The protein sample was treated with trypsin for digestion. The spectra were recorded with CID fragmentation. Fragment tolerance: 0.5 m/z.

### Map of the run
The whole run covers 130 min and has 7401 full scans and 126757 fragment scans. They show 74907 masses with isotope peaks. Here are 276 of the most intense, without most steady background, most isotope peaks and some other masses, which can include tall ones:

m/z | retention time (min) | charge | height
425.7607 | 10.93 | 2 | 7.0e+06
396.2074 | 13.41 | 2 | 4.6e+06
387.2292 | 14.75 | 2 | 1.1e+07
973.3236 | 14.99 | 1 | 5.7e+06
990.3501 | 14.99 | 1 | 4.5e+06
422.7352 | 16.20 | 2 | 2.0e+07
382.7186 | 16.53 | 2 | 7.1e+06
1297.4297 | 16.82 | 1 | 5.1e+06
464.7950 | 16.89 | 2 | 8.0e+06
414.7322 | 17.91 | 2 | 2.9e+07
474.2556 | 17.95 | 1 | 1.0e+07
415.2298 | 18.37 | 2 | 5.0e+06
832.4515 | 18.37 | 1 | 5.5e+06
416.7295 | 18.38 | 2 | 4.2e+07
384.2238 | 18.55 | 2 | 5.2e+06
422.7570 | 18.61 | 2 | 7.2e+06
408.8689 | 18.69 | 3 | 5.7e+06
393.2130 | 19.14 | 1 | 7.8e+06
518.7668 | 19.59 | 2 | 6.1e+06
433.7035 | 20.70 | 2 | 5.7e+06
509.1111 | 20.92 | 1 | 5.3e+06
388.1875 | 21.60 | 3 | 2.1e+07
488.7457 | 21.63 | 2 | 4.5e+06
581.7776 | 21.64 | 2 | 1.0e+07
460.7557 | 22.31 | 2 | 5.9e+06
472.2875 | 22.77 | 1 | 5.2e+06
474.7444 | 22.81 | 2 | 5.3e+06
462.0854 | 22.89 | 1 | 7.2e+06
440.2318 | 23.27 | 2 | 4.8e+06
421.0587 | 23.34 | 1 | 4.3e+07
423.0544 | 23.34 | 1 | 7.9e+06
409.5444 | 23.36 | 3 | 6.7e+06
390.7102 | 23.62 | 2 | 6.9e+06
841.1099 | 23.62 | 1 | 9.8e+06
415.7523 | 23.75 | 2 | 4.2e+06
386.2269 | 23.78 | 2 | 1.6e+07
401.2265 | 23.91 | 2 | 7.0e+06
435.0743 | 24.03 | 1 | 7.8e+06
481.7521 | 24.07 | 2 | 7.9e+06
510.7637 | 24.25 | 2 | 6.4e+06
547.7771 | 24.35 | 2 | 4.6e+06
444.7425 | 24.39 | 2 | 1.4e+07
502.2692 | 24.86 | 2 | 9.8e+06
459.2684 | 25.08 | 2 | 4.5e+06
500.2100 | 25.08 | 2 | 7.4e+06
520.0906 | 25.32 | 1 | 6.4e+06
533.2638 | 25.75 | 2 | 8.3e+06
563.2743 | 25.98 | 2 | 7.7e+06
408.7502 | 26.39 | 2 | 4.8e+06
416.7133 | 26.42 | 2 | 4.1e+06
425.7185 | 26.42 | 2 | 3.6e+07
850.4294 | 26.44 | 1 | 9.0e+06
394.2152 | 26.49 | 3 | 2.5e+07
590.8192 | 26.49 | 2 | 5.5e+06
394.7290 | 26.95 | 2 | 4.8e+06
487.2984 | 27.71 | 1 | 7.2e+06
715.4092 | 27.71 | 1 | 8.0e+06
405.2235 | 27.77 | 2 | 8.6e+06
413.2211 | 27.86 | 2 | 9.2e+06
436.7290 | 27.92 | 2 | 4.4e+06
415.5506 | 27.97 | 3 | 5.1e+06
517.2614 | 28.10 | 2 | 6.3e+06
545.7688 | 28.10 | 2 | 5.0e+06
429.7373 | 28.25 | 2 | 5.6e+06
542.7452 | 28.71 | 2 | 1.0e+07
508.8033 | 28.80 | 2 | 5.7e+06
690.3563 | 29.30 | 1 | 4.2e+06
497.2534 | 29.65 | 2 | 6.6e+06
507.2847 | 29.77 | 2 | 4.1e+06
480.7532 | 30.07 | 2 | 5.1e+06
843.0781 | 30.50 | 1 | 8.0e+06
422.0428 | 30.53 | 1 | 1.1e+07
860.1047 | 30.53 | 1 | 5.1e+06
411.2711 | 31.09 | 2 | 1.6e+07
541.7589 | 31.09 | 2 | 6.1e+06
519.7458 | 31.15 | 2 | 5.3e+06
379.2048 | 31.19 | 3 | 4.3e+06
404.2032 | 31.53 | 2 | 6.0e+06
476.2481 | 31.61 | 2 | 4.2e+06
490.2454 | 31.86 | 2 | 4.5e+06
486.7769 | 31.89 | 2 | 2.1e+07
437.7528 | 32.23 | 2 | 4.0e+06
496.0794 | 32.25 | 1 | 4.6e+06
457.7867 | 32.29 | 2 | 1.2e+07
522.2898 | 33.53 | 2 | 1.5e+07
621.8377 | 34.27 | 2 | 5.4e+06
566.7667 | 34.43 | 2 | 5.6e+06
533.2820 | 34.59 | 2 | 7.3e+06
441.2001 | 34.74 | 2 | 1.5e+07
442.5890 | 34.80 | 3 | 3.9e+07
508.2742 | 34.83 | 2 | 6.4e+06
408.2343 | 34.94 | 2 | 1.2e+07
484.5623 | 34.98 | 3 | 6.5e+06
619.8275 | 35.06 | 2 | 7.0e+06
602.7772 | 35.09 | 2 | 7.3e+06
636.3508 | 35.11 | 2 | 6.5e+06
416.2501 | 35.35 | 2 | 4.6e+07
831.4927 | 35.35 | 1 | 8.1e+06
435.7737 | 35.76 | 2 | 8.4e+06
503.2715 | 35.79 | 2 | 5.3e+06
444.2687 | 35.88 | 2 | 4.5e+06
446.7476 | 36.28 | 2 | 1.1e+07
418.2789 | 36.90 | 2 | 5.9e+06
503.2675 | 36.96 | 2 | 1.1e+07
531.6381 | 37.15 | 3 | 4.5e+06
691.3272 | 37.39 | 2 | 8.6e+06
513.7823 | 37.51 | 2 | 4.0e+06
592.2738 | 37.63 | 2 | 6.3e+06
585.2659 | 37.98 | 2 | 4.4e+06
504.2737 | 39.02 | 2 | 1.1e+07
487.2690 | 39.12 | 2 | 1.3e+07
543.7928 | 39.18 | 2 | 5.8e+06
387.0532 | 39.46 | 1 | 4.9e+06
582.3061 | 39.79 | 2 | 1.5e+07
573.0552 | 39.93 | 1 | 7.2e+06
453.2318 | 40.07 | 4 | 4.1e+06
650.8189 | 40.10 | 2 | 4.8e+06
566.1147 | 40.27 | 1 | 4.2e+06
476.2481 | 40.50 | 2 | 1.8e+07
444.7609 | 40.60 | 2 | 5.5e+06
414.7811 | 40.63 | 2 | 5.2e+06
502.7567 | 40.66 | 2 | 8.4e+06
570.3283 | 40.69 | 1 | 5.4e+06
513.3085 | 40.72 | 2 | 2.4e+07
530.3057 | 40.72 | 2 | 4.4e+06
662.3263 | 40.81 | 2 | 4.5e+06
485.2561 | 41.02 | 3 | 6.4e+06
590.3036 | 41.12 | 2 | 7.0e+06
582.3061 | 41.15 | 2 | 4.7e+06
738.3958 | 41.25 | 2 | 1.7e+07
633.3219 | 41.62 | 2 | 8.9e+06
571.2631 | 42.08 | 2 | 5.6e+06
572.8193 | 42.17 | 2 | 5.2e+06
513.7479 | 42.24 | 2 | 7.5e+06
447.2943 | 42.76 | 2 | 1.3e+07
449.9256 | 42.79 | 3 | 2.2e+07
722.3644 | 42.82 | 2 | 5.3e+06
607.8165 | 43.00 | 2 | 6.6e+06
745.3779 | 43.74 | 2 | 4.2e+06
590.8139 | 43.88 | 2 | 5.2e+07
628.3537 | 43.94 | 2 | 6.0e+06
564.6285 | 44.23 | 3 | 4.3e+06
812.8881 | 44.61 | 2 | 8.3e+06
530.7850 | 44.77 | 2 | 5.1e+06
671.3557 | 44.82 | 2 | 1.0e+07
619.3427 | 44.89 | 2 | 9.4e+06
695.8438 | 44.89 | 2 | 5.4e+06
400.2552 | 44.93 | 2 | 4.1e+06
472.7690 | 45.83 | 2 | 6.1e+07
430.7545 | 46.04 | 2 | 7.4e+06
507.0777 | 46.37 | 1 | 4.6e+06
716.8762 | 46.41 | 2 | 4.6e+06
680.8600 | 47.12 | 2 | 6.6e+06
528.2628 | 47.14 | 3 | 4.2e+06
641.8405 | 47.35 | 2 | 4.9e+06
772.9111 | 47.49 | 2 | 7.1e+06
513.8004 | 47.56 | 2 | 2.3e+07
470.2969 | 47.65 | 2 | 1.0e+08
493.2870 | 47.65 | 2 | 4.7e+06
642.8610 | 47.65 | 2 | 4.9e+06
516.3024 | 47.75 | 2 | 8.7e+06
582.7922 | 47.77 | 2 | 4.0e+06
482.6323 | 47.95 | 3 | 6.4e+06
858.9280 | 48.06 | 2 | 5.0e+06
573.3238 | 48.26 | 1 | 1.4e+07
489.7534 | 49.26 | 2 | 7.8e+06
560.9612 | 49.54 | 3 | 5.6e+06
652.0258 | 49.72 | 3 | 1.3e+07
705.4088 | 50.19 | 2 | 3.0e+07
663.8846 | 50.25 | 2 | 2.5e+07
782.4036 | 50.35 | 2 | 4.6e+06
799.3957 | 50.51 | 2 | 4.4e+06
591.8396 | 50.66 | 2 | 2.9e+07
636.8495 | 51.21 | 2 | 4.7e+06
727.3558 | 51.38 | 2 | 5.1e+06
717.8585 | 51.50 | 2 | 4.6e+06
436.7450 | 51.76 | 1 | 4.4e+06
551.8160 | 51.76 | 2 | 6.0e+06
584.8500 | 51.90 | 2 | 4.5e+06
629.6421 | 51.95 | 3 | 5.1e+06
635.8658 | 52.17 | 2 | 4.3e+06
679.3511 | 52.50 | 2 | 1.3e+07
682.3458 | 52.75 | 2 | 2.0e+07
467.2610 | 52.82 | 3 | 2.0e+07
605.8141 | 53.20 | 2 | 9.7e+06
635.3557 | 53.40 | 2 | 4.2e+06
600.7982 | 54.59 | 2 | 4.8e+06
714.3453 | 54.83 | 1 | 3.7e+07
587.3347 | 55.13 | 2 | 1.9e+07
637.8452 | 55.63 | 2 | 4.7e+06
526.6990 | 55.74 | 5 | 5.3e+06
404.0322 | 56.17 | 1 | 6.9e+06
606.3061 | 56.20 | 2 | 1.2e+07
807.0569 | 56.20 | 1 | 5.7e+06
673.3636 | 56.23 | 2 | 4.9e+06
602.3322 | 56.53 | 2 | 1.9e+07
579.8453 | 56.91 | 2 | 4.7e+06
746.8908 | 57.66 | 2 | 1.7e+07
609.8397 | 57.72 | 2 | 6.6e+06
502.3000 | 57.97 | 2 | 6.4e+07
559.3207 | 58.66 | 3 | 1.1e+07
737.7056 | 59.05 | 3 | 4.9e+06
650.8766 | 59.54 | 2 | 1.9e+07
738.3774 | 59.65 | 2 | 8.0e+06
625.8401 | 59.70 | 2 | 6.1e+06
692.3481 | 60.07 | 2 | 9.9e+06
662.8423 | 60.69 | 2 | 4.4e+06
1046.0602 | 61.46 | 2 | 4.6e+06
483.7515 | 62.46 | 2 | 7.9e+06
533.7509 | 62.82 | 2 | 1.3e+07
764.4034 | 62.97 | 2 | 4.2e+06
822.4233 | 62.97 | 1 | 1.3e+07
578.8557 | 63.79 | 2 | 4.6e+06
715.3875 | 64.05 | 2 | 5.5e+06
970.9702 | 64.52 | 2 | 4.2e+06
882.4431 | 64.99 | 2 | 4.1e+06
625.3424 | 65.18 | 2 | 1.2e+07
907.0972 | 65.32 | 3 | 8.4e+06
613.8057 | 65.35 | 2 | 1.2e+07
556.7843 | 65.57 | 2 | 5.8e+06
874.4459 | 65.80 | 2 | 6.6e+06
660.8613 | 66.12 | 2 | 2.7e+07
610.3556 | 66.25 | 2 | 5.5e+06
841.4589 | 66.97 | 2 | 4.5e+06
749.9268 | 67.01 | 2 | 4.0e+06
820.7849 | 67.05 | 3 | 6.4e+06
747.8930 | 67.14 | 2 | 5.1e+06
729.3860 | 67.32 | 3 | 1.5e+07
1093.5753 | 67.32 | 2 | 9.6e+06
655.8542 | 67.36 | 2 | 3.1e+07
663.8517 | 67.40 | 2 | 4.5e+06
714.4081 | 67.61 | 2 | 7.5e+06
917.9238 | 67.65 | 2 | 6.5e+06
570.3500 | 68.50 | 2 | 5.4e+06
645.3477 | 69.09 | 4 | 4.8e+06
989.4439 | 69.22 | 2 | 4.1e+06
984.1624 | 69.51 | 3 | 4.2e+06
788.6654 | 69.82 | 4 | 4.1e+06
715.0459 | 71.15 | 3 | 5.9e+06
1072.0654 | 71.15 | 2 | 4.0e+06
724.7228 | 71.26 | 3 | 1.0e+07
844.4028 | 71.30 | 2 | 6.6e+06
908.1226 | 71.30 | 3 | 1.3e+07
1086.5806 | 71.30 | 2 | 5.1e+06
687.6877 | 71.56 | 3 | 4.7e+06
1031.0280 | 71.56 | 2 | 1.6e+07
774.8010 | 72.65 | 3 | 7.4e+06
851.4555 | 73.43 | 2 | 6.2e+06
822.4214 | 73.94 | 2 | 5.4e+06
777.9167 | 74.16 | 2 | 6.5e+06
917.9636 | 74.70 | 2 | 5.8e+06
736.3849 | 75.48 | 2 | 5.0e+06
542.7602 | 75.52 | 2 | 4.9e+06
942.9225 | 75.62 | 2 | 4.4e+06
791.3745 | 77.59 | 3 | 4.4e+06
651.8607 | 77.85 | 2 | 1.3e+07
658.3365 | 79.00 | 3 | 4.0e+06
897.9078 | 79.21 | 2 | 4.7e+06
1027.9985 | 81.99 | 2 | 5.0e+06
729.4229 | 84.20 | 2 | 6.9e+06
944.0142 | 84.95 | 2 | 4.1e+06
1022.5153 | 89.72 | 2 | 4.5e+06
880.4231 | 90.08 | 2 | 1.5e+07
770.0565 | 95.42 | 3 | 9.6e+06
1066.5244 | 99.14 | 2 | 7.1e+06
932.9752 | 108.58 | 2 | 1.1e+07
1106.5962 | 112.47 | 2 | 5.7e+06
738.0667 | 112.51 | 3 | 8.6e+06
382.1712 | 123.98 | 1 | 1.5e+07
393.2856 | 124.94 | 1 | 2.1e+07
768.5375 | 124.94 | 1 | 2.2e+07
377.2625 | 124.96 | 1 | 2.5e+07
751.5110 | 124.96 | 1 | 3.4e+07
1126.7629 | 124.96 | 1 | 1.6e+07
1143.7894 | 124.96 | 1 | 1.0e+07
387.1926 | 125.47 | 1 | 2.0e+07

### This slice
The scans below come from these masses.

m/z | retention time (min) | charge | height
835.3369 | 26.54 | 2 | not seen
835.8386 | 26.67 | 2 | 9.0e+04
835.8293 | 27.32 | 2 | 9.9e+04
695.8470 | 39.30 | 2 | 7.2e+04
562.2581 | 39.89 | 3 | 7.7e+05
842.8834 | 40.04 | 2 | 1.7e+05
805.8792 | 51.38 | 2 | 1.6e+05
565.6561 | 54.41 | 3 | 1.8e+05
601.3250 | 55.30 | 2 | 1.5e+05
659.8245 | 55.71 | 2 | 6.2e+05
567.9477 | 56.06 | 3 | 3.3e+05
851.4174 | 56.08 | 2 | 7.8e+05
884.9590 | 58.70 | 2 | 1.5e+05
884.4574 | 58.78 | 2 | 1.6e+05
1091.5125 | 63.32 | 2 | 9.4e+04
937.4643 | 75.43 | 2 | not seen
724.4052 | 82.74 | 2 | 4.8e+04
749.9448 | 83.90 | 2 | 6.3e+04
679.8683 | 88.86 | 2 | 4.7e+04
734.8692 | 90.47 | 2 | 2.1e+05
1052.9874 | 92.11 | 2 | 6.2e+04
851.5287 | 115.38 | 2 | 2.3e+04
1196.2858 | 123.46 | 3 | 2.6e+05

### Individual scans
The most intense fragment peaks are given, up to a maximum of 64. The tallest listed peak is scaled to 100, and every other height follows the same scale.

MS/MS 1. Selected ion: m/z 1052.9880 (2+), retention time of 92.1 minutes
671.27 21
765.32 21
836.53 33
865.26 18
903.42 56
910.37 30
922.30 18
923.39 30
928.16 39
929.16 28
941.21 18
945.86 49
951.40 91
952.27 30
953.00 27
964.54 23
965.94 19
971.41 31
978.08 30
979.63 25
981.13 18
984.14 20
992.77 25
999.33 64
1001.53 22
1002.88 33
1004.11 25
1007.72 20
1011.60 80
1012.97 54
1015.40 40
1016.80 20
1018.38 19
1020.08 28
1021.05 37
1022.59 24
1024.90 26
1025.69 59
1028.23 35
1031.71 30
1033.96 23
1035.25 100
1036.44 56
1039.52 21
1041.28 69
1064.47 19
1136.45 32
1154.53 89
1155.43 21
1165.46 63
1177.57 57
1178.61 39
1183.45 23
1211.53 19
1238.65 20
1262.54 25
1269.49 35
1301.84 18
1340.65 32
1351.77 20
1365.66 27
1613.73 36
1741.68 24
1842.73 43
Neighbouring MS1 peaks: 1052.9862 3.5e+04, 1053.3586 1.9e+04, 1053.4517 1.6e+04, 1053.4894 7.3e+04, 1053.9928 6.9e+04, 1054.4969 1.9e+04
What it could be:
  ATQSDDFYLLDGSSIQTPF	0.90
Marked peaks:
836.53	y8
951.40	y9
1064.47	y10
1177.57	y11
1340.65	y12
765.32	b7
1041.28	b9
1154.53	b10
1269.49	b11
1613.73	b15
1741.68	b16
1842.73	b17
910.37	b8-H2O
1136.45	b10-H2O
952.27	y9 iso1
1155.43	b10 iso1
1178.61	y11 iso1

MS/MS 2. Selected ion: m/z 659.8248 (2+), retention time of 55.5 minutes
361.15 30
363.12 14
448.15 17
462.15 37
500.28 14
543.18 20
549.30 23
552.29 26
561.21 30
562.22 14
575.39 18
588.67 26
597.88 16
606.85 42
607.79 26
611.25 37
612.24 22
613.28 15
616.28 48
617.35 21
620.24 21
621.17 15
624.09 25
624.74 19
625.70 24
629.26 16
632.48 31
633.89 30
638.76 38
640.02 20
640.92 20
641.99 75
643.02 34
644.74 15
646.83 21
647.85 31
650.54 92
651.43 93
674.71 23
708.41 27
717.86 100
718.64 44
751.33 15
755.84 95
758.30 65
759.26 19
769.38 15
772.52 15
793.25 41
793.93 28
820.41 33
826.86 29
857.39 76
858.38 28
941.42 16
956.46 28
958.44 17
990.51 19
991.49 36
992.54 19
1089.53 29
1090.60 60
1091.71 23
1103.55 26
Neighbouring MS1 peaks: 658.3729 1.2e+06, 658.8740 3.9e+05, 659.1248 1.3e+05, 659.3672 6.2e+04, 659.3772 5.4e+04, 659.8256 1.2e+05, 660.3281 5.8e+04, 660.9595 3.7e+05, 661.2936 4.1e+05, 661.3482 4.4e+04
What it could be:
  NTFVVFYSGER	0.99
Marked peaks:
361.15	y3
448.15	y4
611.25	y5
758.30	y6
857.39	y7
956.46	y8
1103.55	y9
552.29	y9²⁺
363.12	b3
462.15	b4
561.21	b5
708.41	b6
958.44	b8
941.42	b8-NH3
543.18	b5-H2O or y9-H2O²⁺
650.54	precursor-H2O²⁺
562.22	b5 iso1
759.26	y6 iso1
858.38	y7 iso1

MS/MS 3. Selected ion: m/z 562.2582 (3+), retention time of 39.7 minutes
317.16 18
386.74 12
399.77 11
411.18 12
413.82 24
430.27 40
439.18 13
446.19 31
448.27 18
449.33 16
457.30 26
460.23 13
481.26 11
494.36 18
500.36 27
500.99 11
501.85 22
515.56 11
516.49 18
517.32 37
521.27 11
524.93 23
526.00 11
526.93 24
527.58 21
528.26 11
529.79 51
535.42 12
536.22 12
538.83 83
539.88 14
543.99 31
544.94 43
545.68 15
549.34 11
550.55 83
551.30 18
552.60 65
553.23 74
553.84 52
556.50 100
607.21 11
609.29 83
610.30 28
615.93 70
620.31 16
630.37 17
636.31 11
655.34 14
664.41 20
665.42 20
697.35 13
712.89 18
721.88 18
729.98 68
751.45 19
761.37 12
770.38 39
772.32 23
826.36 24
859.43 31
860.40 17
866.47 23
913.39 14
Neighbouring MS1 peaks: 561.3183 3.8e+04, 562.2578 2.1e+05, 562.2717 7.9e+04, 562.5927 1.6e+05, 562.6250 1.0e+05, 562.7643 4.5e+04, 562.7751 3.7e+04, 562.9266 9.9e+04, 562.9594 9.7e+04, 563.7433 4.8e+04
What it could be:
  APHDLYESYYNANK	0.90
Marked peaks:
446.19	y4
609.29	y5
772.32	y6
859.43	y7
430.27	y7²⁺
697.35	b6
826.36	b7
413.82	b7²⁺
913.39	b8
457.30	b8²⁺
620.31	b10²⁺
712.89	b12²⁺
538.83	b9²⁺ or y13³⁺
556.50	precursor-H2O³⁺
610.30	y5 iso1
860.40	y7 iso1

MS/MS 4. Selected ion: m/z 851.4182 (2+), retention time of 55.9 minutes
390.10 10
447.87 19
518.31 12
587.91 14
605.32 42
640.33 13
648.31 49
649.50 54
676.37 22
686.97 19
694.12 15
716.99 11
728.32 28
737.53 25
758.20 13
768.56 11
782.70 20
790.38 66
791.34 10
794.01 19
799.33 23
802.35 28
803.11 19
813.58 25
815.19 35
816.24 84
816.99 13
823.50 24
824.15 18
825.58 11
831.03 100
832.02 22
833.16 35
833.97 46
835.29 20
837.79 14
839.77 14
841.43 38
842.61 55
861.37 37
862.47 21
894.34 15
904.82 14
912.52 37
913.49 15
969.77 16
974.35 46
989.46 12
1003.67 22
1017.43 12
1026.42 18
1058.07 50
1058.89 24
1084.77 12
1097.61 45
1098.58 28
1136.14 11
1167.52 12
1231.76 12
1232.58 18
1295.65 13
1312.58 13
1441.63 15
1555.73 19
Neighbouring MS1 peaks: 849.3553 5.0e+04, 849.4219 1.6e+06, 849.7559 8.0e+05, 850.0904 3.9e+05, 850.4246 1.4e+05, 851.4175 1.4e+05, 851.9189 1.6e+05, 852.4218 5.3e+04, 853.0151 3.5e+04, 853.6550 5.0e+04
What it could be:
  LDLEEQLANASQENK	0.99
Marked peaks:
390.10	y3
518.31	y4
605.32	y5
676.37	y6
790.38	y7
861.37	y8
974.35	y9
737.53	y13²⁺
728.32	b6
841.43	b7
912.52	b8
1026.42	b9
1097.61	b10
1312.58	b12
1441.63	b13
1555.73	b14
823.50	b7-H2O
1167.52	b11-NH3
1295.65	b12-NH3
842.61	precursor-H2O²⁺
791.34	y7 iso1
862.47	y8 iso1
913.49	b8 iso1
1098.58	b10 iso1

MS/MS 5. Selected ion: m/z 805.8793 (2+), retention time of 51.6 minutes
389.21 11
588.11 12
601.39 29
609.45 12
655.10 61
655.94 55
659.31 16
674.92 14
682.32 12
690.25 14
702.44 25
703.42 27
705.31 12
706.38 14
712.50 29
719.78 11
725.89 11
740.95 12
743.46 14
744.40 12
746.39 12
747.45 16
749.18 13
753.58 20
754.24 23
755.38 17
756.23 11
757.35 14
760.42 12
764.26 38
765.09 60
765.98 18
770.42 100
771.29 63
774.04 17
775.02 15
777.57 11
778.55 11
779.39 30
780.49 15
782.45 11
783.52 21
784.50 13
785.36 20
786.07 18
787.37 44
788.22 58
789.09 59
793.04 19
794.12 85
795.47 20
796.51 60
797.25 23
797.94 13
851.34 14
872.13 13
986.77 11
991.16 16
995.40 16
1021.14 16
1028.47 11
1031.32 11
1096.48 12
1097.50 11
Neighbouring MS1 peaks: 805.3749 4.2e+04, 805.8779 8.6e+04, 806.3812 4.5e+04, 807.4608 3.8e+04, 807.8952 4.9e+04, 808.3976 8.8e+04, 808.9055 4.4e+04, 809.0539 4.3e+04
What it could be:
  WPTETGSSYPDTLR picked at isotope +1	0.99
Marked peaks:
389.21	y3
601.39	y5
764.26	y6
851.34	y7
995.40	y9
1096.48	y10
712.50	y13²⁺
746.39	y6-H2O
796.51	precursor-H2O²⁺

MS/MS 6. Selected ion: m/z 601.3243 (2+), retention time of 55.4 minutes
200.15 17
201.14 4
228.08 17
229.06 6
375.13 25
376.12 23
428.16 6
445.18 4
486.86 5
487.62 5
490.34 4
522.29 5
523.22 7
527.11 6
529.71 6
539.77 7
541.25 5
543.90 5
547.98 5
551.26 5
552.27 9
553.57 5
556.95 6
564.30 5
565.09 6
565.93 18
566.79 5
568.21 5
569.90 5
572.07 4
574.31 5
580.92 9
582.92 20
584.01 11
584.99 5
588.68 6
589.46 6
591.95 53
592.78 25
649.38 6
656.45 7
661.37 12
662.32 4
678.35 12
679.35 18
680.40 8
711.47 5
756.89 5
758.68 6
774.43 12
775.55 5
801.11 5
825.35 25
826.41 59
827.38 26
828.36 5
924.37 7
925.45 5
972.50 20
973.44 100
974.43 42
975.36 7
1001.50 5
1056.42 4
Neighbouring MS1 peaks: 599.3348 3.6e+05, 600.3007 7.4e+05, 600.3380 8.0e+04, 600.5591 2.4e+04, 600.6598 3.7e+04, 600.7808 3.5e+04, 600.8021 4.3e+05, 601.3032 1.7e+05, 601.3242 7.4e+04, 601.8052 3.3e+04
What it could be:
  AENLLDTLANK	0.99
Marked peaks:
445.18	y4
661.37	y6
774.43	y7
1001.50	y9
565.93	y10²⁺
541.25	b5
656.45	b6
523.22	b5-H2O
924.37	b9-NH3
591.95	precursor-H2O²⁺
662.32	y6 iso1
775.55	y7 iso1
925.45	b9-NH3 iso1

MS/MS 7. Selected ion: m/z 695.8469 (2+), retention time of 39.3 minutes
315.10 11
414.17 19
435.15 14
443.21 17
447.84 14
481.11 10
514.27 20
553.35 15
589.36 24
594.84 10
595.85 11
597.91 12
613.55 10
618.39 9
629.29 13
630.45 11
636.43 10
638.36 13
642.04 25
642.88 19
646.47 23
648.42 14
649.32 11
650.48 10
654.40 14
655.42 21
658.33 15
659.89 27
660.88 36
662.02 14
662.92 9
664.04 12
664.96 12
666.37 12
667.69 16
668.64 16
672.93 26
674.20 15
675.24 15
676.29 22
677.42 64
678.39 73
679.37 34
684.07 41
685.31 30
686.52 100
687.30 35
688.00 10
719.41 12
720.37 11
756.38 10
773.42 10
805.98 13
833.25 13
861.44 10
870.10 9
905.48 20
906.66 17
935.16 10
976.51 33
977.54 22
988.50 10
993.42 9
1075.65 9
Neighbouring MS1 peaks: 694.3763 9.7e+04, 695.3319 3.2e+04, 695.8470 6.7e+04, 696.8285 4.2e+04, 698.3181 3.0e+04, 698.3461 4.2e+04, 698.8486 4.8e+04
What it could be:
  NEAVASSIDLENK picked at isotope +1	0.40
Marked peaks:
618.39	y5
905.48	y8
976.51	y9
1075.65	y10
638.36	y12²⁺
315.10	b3
414.17	b4
686.52	precursor-H2O²⁺
977.54	y9 iso1

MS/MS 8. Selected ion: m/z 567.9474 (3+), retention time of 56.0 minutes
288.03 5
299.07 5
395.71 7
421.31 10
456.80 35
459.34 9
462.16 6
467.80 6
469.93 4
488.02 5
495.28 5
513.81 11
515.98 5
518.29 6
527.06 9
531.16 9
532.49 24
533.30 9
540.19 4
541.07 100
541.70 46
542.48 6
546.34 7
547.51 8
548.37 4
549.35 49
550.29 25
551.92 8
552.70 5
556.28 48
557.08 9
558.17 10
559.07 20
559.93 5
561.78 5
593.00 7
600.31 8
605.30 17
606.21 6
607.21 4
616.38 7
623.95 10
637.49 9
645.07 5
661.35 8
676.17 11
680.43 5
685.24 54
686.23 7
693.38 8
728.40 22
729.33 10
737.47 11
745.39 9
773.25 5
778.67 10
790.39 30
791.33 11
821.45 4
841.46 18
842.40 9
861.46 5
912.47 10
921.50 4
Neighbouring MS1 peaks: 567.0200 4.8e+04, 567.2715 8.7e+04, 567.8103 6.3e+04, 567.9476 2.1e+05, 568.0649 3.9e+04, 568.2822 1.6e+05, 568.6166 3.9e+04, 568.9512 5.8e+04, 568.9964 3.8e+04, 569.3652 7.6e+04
Same neutral mass as scan 4, at another charge and at about the same time. Shared peaks include scan 4's b6, b7, b8, y4, y5, y7, y8 and y13²⁺.
What it could be:
  LDLEEQLANASQENK	0.99
Marked peaks:
518.29	y4
605.30	y5
790.39	y7
395.71	y7²⁺
861.46	y8
551.92	y10²⁺
616.38	y11²⁺
737.47	y13²⁺
600.31	b5
728.40	b6
841.46	b7
421.31	b7²⁺
912.47	b8
456.80	b8²⁺
513.81	b9²⁺
549.35	b10²⁺
593.00	b11²⁺
778.67	b14²⁺
606.21	y5 iso1
729.33	b6 iso1
791.33	y7 iso1
842.40	b7 iso1

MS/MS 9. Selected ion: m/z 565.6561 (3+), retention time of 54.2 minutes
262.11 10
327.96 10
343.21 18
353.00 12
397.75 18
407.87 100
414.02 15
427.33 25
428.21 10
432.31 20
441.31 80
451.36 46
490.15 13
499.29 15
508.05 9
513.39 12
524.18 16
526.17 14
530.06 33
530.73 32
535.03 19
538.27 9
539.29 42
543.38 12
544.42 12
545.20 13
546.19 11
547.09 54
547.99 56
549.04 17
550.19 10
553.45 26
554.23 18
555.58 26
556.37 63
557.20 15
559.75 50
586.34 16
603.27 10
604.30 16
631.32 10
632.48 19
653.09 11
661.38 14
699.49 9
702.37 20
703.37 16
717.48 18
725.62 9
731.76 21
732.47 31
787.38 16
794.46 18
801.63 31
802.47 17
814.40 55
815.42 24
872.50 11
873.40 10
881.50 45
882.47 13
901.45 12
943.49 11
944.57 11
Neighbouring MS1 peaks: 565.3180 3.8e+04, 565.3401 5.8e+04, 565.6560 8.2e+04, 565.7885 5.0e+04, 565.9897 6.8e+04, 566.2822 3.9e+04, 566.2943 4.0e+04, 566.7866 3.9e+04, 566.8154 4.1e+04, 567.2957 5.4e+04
What it could be:
  LRPLGSGLSPN(deam)GLGLSR	0.55
Marked peaks:
262.11	y2
432.31	y4
545.20	y5
814.40	y8
407.87	y8²⁺
901.45	y9
451.36	y9²⁺
508.05	y10²⁺
794.46	b8
397.75	b8²⁺
881.50	b9
441.31	b9²⁺
547.09	b11²⁺
632.48	b13²⁺
717.48	y7 or b15²⁺
559.75	precursor-H2O³⁺
815.42	y8 iso1
882.47	b9 iso1

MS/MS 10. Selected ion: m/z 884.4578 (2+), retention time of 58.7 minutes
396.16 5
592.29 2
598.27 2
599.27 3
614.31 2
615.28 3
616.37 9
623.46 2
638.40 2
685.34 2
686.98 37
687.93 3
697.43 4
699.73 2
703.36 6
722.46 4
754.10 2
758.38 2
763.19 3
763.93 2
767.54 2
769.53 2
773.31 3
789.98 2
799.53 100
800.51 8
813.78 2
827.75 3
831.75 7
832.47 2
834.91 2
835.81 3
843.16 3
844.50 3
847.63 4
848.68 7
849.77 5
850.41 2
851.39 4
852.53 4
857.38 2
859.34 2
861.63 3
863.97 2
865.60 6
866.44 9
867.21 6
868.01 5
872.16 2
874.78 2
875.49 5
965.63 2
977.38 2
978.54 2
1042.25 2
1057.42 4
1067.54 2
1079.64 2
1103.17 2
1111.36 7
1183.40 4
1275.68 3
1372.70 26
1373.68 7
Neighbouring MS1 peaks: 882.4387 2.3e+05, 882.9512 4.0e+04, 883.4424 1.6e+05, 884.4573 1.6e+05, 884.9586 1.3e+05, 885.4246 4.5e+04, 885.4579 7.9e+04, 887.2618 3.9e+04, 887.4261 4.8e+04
What it could be:
  VAPGAPPPYAGALDC(cam)ALK	0.99
Marked peaks:
1275.68	y12
638.40	y12²⁺
1372.70	y13
686.98	y13²⁺
722.46	y14²⁺
799.53	y16²⁺
834.91	y17²⁺
396.16	b5
850.41	b9
978.54	b11
773.31	y7-NH3
875.49	precursor-H2O²⁺
1373.68	y13 iso1

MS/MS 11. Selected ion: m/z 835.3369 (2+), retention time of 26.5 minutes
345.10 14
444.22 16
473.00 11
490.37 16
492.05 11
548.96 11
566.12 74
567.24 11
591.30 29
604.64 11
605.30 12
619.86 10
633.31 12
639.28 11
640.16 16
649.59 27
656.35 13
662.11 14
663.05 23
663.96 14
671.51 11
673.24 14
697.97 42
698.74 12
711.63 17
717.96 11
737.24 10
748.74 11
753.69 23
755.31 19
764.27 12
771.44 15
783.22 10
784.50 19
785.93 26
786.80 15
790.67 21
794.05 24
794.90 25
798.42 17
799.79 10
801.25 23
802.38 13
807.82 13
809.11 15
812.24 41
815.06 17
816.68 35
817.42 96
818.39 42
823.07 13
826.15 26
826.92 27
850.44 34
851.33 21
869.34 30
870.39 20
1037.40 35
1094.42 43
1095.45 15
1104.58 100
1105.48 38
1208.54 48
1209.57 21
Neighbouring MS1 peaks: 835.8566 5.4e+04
What it could be:
  DC(cam)SVNGPAGGGGGGGC(cam)YK	0.90
Marked peaks:
755.31	y8
812.24	y9
869.34	y10
1037.40	y12
1094.42	y13
1208.54	y14
697.97	y16²⁺
633.31	b6
801.25	b8
566.12	y5-H2O
737.24	y8-H2O
345.10	b3-H2O
444.22	b4-H2O
783.22	b8-H2O
826.15	precursor-H2O²⁺
567.24	y5-H2O iso1
802.38	b8 iso1
870.39	y10 iso1
1095.45	y13 iso1
1209.57	y14 iso1

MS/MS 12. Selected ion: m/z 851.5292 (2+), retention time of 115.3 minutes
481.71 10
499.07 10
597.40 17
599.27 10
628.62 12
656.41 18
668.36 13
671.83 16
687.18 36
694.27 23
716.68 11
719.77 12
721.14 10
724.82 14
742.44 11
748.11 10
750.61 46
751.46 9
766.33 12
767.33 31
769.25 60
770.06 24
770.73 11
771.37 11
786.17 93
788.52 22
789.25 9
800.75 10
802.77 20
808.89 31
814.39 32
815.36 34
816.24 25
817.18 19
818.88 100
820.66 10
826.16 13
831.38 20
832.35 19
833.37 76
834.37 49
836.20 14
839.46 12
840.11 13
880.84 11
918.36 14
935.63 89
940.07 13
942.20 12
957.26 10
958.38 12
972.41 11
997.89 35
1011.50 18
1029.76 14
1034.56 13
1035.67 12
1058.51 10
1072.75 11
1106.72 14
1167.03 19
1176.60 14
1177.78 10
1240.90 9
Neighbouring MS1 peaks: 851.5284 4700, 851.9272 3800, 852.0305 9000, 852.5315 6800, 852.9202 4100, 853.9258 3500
What it could be:
  LAGQEPLLLVAAPLLAL	0.60
Marked peaks:
597.40	y6
668.36	y7
767.33	y8
1106.72	y11
499.07	b5
935.63	b9
1034.56	b10
1176.60	b12
1177.78	b12 iso1

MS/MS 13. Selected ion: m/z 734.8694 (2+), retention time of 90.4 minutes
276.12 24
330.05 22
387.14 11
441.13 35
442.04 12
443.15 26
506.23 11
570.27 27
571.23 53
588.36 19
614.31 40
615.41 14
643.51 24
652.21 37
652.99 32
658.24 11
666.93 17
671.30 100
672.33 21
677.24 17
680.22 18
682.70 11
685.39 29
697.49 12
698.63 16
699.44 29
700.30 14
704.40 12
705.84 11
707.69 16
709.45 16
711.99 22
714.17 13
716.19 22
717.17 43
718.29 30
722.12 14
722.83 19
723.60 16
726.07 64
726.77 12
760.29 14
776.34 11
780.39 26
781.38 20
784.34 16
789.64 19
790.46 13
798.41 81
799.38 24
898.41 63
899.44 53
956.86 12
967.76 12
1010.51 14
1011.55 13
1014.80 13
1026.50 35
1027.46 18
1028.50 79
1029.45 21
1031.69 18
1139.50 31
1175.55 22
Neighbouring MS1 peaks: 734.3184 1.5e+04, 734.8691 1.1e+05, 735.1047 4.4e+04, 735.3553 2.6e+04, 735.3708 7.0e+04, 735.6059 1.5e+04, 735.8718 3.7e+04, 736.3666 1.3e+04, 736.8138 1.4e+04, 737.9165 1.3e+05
What it could be:
  SEILQNLTEFQF	0.99
Marked peaks:
441.13	y3
570.27	y4
671.30	y5
784.34	y6
898.41	y7
1026.50	y8
1139.50	y9
330.05	b3
443.15	b4
571.23	b5
685.39	b6
798.41	b7
1028.50	b9
1175.55	b10
276.12	y2-H2O
780.39	b7-H2O
1010.51	b9-H2O
726.07	precursor-H2O²⁺
442.04	y3 iso1
672.33	y5 iso1
799.38	b7 iso1
1027.46	y8 iso1
1029.45	b9 iso1

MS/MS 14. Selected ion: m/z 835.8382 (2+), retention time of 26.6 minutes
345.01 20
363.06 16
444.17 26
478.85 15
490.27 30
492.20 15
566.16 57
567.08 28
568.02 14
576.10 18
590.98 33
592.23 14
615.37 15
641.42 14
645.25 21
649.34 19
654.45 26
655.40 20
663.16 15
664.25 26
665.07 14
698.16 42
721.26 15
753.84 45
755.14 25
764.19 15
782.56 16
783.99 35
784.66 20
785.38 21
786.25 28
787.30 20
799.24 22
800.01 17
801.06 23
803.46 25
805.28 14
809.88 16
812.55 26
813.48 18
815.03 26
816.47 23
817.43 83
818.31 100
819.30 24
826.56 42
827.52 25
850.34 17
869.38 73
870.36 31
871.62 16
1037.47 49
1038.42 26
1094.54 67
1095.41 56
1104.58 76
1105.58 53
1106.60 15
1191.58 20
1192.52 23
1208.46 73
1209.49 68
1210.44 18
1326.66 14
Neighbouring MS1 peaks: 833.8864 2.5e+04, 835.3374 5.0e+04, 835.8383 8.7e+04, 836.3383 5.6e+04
What it could be:
  DC(cam)SVNGPAGGGGGGGC(cam)YK picked at isotope +1	0.99
Marked peaks:
641.42	y6
755.14	y8
812.55	y9
869.38	y10
1037.47	y12
1094.54	y13
1208.46	y14
654.45	y15²⁺
363.06	b3
576.10	b5
566.16	y5-H2O
1191.58	y14-NH3
345.01	b3-H2O
444.17	b4-H2O
615.37	b6-H2O
698.16	y7 or y16²⁺
826.56	precursor-H2O²⁺
567.08	y5-H2O iso1
870.36	y10 iso1
1038.42	y12 iso1
1095.41	y13 iso1
1209.49	y14 iso1

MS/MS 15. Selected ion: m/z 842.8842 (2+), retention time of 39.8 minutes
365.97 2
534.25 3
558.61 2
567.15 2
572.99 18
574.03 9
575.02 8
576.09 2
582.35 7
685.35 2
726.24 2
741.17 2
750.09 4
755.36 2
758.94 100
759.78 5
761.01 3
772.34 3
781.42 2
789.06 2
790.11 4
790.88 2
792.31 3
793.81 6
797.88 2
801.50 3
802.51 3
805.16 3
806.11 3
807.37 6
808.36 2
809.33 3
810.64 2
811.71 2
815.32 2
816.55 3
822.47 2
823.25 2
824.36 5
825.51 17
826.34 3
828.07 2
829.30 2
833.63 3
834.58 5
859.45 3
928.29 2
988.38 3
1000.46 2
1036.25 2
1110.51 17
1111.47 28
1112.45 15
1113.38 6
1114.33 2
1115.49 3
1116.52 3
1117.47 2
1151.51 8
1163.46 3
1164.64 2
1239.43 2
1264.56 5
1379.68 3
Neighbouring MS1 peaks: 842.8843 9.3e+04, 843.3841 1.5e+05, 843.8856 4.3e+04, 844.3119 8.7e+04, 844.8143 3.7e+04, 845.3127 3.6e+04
Same neutral mass as scan 3, at another charge and at about the same time. The peaks in common include scan 3's b7, y6 and y7.
What it could be:
  APHDLYESYYNANK	0.99
Marked peaks:
772.34	y6
859.45	y7
988.38	y8
1151.51	y9
1264.56	y10
1379.68	y11
758.94	y12²⁺
807.37	y13²⁺
534.25	b5
826.34	b7
755.36	y6-NH3
809.33	b7-NH3

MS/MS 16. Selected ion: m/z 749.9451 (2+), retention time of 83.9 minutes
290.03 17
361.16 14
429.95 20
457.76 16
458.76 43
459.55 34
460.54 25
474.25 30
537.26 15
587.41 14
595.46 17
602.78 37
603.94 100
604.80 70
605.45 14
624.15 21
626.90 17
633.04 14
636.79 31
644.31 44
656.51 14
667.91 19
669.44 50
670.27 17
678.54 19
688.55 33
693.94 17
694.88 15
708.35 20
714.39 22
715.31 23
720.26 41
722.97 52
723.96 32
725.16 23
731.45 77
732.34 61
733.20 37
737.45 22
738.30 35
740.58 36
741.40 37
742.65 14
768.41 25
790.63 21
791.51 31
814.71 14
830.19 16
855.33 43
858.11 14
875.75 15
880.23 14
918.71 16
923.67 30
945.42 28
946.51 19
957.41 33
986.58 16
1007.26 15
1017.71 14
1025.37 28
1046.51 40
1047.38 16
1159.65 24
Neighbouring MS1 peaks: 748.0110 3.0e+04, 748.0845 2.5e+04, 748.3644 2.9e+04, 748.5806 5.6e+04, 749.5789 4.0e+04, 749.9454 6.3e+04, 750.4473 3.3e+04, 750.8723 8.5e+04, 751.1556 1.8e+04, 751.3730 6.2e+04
What it could be:
  LLLITDVSGILADR	0.50
  LLLLTDVSGILADR	0.50
The sequence fits with Ile and with Leu.
Marked peaks (best match):
290.03	y2
361.16	y3
474.25	y4
587.41	y5
644.31	y6
731.45	y7
945.42	y9
1046.51	y10
1159.65	y11
636.79	y12²⁺
669.44	b6
768.41	b7
855.33	b8
714.39	y7-NH3
740.58	precursor-H2O²⁺
670.27	b6 iso1
946.51	y9 iso1
1047.38	y10 iso1

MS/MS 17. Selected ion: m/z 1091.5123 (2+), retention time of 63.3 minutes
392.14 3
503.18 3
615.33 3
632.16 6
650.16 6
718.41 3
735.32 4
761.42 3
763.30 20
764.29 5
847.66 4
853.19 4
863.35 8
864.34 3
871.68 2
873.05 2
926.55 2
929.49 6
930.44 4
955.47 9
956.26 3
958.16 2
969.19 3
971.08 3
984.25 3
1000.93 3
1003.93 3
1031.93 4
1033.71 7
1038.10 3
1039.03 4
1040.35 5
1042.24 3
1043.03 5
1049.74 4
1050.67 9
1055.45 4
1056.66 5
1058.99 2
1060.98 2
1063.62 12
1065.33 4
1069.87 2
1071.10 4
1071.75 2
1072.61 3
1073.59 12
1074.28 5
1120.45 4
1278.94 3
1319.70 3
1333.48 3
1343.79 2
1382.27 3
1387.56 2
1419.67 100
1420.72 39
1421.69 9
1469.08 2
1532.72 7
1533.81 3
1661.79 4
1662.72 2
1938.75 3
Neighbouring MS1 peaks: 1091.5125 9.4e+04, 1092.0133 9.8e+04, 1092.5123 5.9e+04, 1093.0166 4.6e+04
What it could be:
  EEYVEIPSDSGITFNEQPK	0.99
Marked peaks:
615.33	y5
863.35	y7
1120.45	y10
1419.67	y13
1532.72	y14
1661.79	y15
650.16	b5
763.30	b6
1319.70	b12
1938.75	b17
503.18	b4-H2O
632.16	b5-H2O
929.49	b8-H2O
735.32	a6
764.29	b6 iso1
864.34	y7 iso1
930.44	b8-H2O iso1
1533.81	y14 iso1
1662.72	y15 iso1

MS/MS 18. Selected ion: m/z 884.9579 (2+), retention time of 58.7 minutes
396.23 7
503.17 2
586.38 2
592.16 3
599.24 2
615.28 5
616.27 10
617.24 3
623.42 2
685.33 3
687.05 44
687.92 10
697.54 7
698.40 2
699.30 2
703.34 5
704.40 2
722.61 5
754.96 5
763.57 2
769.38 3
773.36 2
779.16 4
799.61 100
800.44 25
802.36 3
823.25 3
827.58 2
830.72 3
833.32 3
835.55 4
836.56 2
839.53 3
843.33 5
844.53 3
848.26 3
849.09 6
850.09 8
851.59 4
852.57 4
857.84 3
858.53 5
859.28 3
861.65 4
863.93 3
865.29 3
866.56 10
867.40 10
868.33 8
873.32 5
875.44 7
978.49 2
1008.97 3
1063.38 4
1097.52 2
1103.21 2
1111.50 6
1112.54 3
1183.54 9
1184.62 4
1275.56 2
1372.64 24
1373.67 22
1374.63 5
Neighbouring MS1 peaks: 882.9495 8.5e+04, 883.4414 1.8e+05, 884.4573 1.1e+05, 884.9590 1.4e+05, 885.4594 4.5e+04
What it could be:
  VAPGAPPPYAGALDC(cam)ALK picked at isotope +1	0.35
Marked peaks:
1275.56	y12
1372.64	y13
799.61	y16²⁺
396.23	b5
850.09	b9
978.49	b11
1063.38	y10-H2O
687.05	b8 or y13²⁺
1373.67	y13 iso1

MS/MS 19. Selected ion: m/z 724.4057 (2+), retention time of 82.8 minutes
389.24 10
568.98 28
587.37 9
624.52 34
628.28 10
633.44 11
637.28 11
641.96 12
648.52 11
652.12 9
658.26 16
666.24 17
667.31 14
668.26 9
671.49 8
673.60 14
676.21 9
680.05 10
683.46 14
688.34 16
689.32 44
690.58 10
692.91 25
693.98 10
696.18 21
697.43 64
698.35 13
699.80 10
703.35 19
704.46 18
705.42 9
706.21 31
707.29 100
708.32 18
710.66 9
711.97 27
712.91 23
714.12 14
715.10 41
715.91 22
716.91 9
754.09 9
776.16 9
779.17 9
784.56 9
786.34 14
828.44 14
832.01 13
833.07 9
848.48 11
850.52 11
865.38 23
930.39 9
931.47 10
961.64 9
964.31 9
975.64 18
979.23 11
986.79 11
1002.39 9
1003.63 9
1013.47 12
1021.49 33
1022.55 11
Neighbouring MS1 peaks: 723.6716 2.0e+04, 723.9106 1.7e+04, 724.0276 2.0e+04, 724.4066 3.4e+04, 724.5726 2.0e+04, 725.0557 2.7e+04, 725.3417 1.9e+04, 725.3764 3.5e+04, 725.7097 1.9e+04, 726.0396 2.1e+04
What it could be:
  TVLLGVDDLDIFK	0.98
Marked peaks:
865.38	y7
964.31	y8
1021.49	y9
624.52	y11²⁺
389.24	y3-H2O
715.10	precursor-H2O²⁺
1022.55	y9 iso1

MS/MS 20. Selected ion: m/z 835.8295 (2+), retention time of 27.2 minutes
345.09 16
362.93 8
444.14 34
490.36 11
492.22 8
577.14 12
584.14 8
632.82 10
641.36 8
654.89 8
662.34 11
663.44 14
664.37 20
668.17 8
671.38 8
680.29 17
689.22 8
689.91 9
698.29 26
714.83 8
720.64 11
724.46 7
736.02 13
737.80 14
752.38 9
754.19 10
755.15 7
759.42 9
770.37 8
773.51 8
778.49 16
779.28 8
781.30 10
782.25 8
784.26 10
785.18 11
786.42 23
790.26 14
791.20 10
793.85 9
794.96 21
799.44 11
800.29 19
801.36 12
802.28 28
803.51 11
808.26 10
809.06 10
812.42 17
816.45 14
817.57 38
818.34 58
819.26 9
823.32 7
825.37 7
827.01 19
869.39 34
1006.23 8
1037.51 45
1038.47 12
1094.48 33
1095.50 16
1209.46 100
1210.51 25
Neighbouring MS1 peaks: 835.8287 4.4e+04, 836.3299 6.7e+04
Compared with scan 11, the neutral mass is about 0.99 Da heavier. The peaks in common include scan 11's y9, y10, y12 and y13.
What it could be:
  DC(cam)SVN(deam)GPAGGGGGGGC(cam)YK	0.99
Marked peaks:
584.14	y5
641.36	y6
698.29	y7
812.42	y9
869.39	y10
1037.51	y12
1094.48	y13
1209.46	y14
654.89	y15²⁺
778.49	y17²⁺
577.14	b5
802.28	b8
680.29	y7-H2O
689.22	y16-H2O²⁺
345.09	b3-H2O
444.14	b4-H2O
784.26	b8-H2O
827.01	precursor-H2O²⁺
1038.47	y12 iso1
1095.50	y13 iso1
1210.51	y14 iso1

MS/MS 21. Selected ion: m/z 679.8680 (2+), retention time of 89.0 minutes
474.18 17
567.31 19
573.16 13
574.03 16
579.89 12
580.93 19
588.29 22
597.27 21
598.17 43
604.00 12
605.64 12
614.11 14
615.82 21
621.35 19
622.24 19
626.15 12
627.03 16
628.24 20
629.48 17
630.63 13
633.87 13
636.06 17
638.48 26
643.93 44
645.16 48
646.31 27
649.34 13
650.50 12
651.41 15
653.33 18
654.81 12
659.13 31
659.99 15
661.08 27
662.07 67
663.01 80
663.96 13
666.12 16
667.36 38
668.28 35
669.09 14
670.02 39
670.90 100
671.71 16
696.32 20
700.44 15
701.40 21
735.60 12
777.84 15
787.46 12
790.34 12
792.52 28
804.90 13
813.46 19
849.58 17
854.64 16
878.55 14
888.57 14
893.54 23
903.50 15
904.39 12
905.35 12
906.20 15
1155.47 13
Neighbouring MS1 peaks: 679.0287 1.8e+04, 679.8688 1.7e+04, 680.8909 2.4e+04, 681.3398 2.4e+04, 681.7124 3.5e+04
What it could be:
  (pyro)-QLLQTFAQELGK	0.90
Marked peaks:
645.16	y6
792.52	y7
893.54	y8
567.31	b5
696.32	b6-H2O
670.90	precursor-H2O²⁺

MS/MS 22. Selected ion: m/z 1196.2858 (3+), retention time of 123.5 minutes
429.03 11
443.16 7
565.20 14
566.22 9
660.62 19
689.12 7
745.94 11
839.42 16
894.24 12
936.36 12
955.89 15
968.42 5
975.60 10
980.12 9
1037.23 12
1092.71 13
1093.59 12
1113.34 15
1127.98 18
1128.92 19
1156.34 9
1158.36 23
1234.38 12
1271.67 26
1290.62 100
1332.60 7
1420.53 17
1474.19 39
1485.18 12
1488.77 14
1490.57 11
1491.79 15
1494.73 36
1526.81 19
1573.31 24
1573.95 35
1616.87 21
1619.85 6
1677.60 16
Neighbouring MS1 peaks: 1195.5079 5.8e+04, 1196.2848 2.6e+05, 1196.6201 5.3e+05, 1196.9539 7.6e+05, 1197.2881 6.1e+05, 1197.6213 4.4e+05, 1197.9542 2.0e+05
What it could be:
  (ac)-AEEAPTPVVAPVEAPTPVLGEPMDLMTALQLVMK	0.90
Marked peaks:
1490.57	y13
745.94	y13²⁺
1619.85	y14
1092.71	y20²⁺
1127.98	y21²⁺
1290.62	y24²⁺
1474.19	y28²⁺
1573.31	y30²⁺
443.16	b4
936.36	b9
1332.60	b13
955.89	b19²⁺
1485.18	b29²⁺
975.60	b20-H2O²⁺
1573.95	a16

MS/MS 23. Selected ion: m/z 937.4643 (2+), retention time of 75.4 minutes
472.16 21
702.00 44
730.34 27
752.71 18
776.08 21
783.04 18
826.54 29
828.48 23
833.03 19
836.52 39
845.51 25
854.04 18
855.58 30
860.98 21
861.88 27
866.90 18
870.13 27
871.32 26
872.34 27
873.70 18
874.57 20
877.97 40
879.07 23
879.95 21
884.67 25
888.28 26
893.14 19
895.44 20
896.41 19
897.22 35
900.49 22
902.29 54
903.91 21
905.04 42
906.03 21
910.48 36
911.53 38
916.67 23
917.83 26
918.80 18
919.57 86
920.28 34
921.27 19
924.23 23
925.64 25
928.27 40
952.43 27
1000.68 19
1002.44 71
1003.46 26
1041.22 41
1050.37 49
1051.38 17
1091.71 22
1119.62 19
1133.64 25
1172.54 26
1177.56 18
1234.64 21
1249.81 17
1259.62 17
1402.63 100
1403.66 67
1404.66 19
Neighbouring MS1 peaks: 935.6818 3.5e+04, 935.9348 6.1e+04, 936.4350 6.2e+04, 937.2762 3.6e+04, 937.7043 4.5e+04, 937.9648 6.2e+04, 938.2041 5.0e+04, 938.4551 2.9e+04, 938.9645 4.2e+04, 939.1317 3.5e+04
What it could be:
  SPWTPATMPIFGDANIR	0.90
Marked peaks:
1002.44	y9
1133.64	y10
1234.64	y11
1402.63	y13
702.00	y13²⁺
845.51	y15²⁺
472.16	b4
872.34	b8
928.27	precursor-H2O²⁺
1003.46	y9 iso1
1403.66	y13 iso1

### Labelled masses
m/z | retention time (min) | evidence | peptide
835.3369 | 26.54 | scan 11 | DC(cam)SVNGPAGGGGGGGC(cam)YK
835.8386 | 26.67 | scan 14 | DC(cam)SVNGPAGGGGGGGC(cam)YK picked at isotope +1
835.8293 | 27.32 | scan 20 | DC(cam)SVN(deam)GPAGGGGGGGC(cam)YK
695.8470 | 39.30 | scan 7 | NEAVASSIDLENK picked at isotope +1 (only a guess)
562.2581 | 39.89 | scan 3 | APHDLYESYYNANK
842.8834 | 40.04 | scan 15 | APHDLYESYYNANK
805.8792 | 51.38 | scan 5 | WPTETGSSYPDTLR picked at isotope +1
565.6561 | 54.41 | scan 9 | LRPLGSGLSPN(deam)GLGLSR (uncertain)
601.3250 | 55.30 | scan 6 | AENLLDTLANK
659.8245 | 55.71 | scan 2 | NTFVVFYSGER
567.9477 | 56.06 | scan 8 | LDLEEQLANASQENK
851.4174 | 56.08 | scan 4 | LDLEEQLANASQENK
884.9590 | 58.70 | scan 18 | VAPGAPPPYAGALDC(cam)ALK picked at isotope +1 (only a guess)
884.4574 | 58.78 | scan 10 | VAPGAPPPYAGALDC(cam)ALK
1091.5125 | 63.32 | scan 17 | EEYVEIPSDSGITFNEQPK
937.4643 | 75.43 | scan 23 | SPWTPATMPIFGDANIR
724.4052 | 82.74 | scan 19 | TVLLGVDDLDIFK
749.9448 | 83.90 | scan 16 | LLLITDVSGILADR (I or L uncertain)
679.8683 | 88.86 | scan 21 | (pyro)-QLLQTFAQELGK
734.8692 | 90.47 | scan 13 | SEILQNLTEFQF
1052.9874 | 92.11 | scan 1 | ATQSDDFYLLDGSSIQTPF
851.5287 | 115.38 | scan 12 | LAGQEPLLLVAAPLLAL (uncertain)
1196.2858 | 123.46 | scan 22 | (ac)-AEEAPTPVVAPVEAPTPVLGEPMDLMTALQLVMK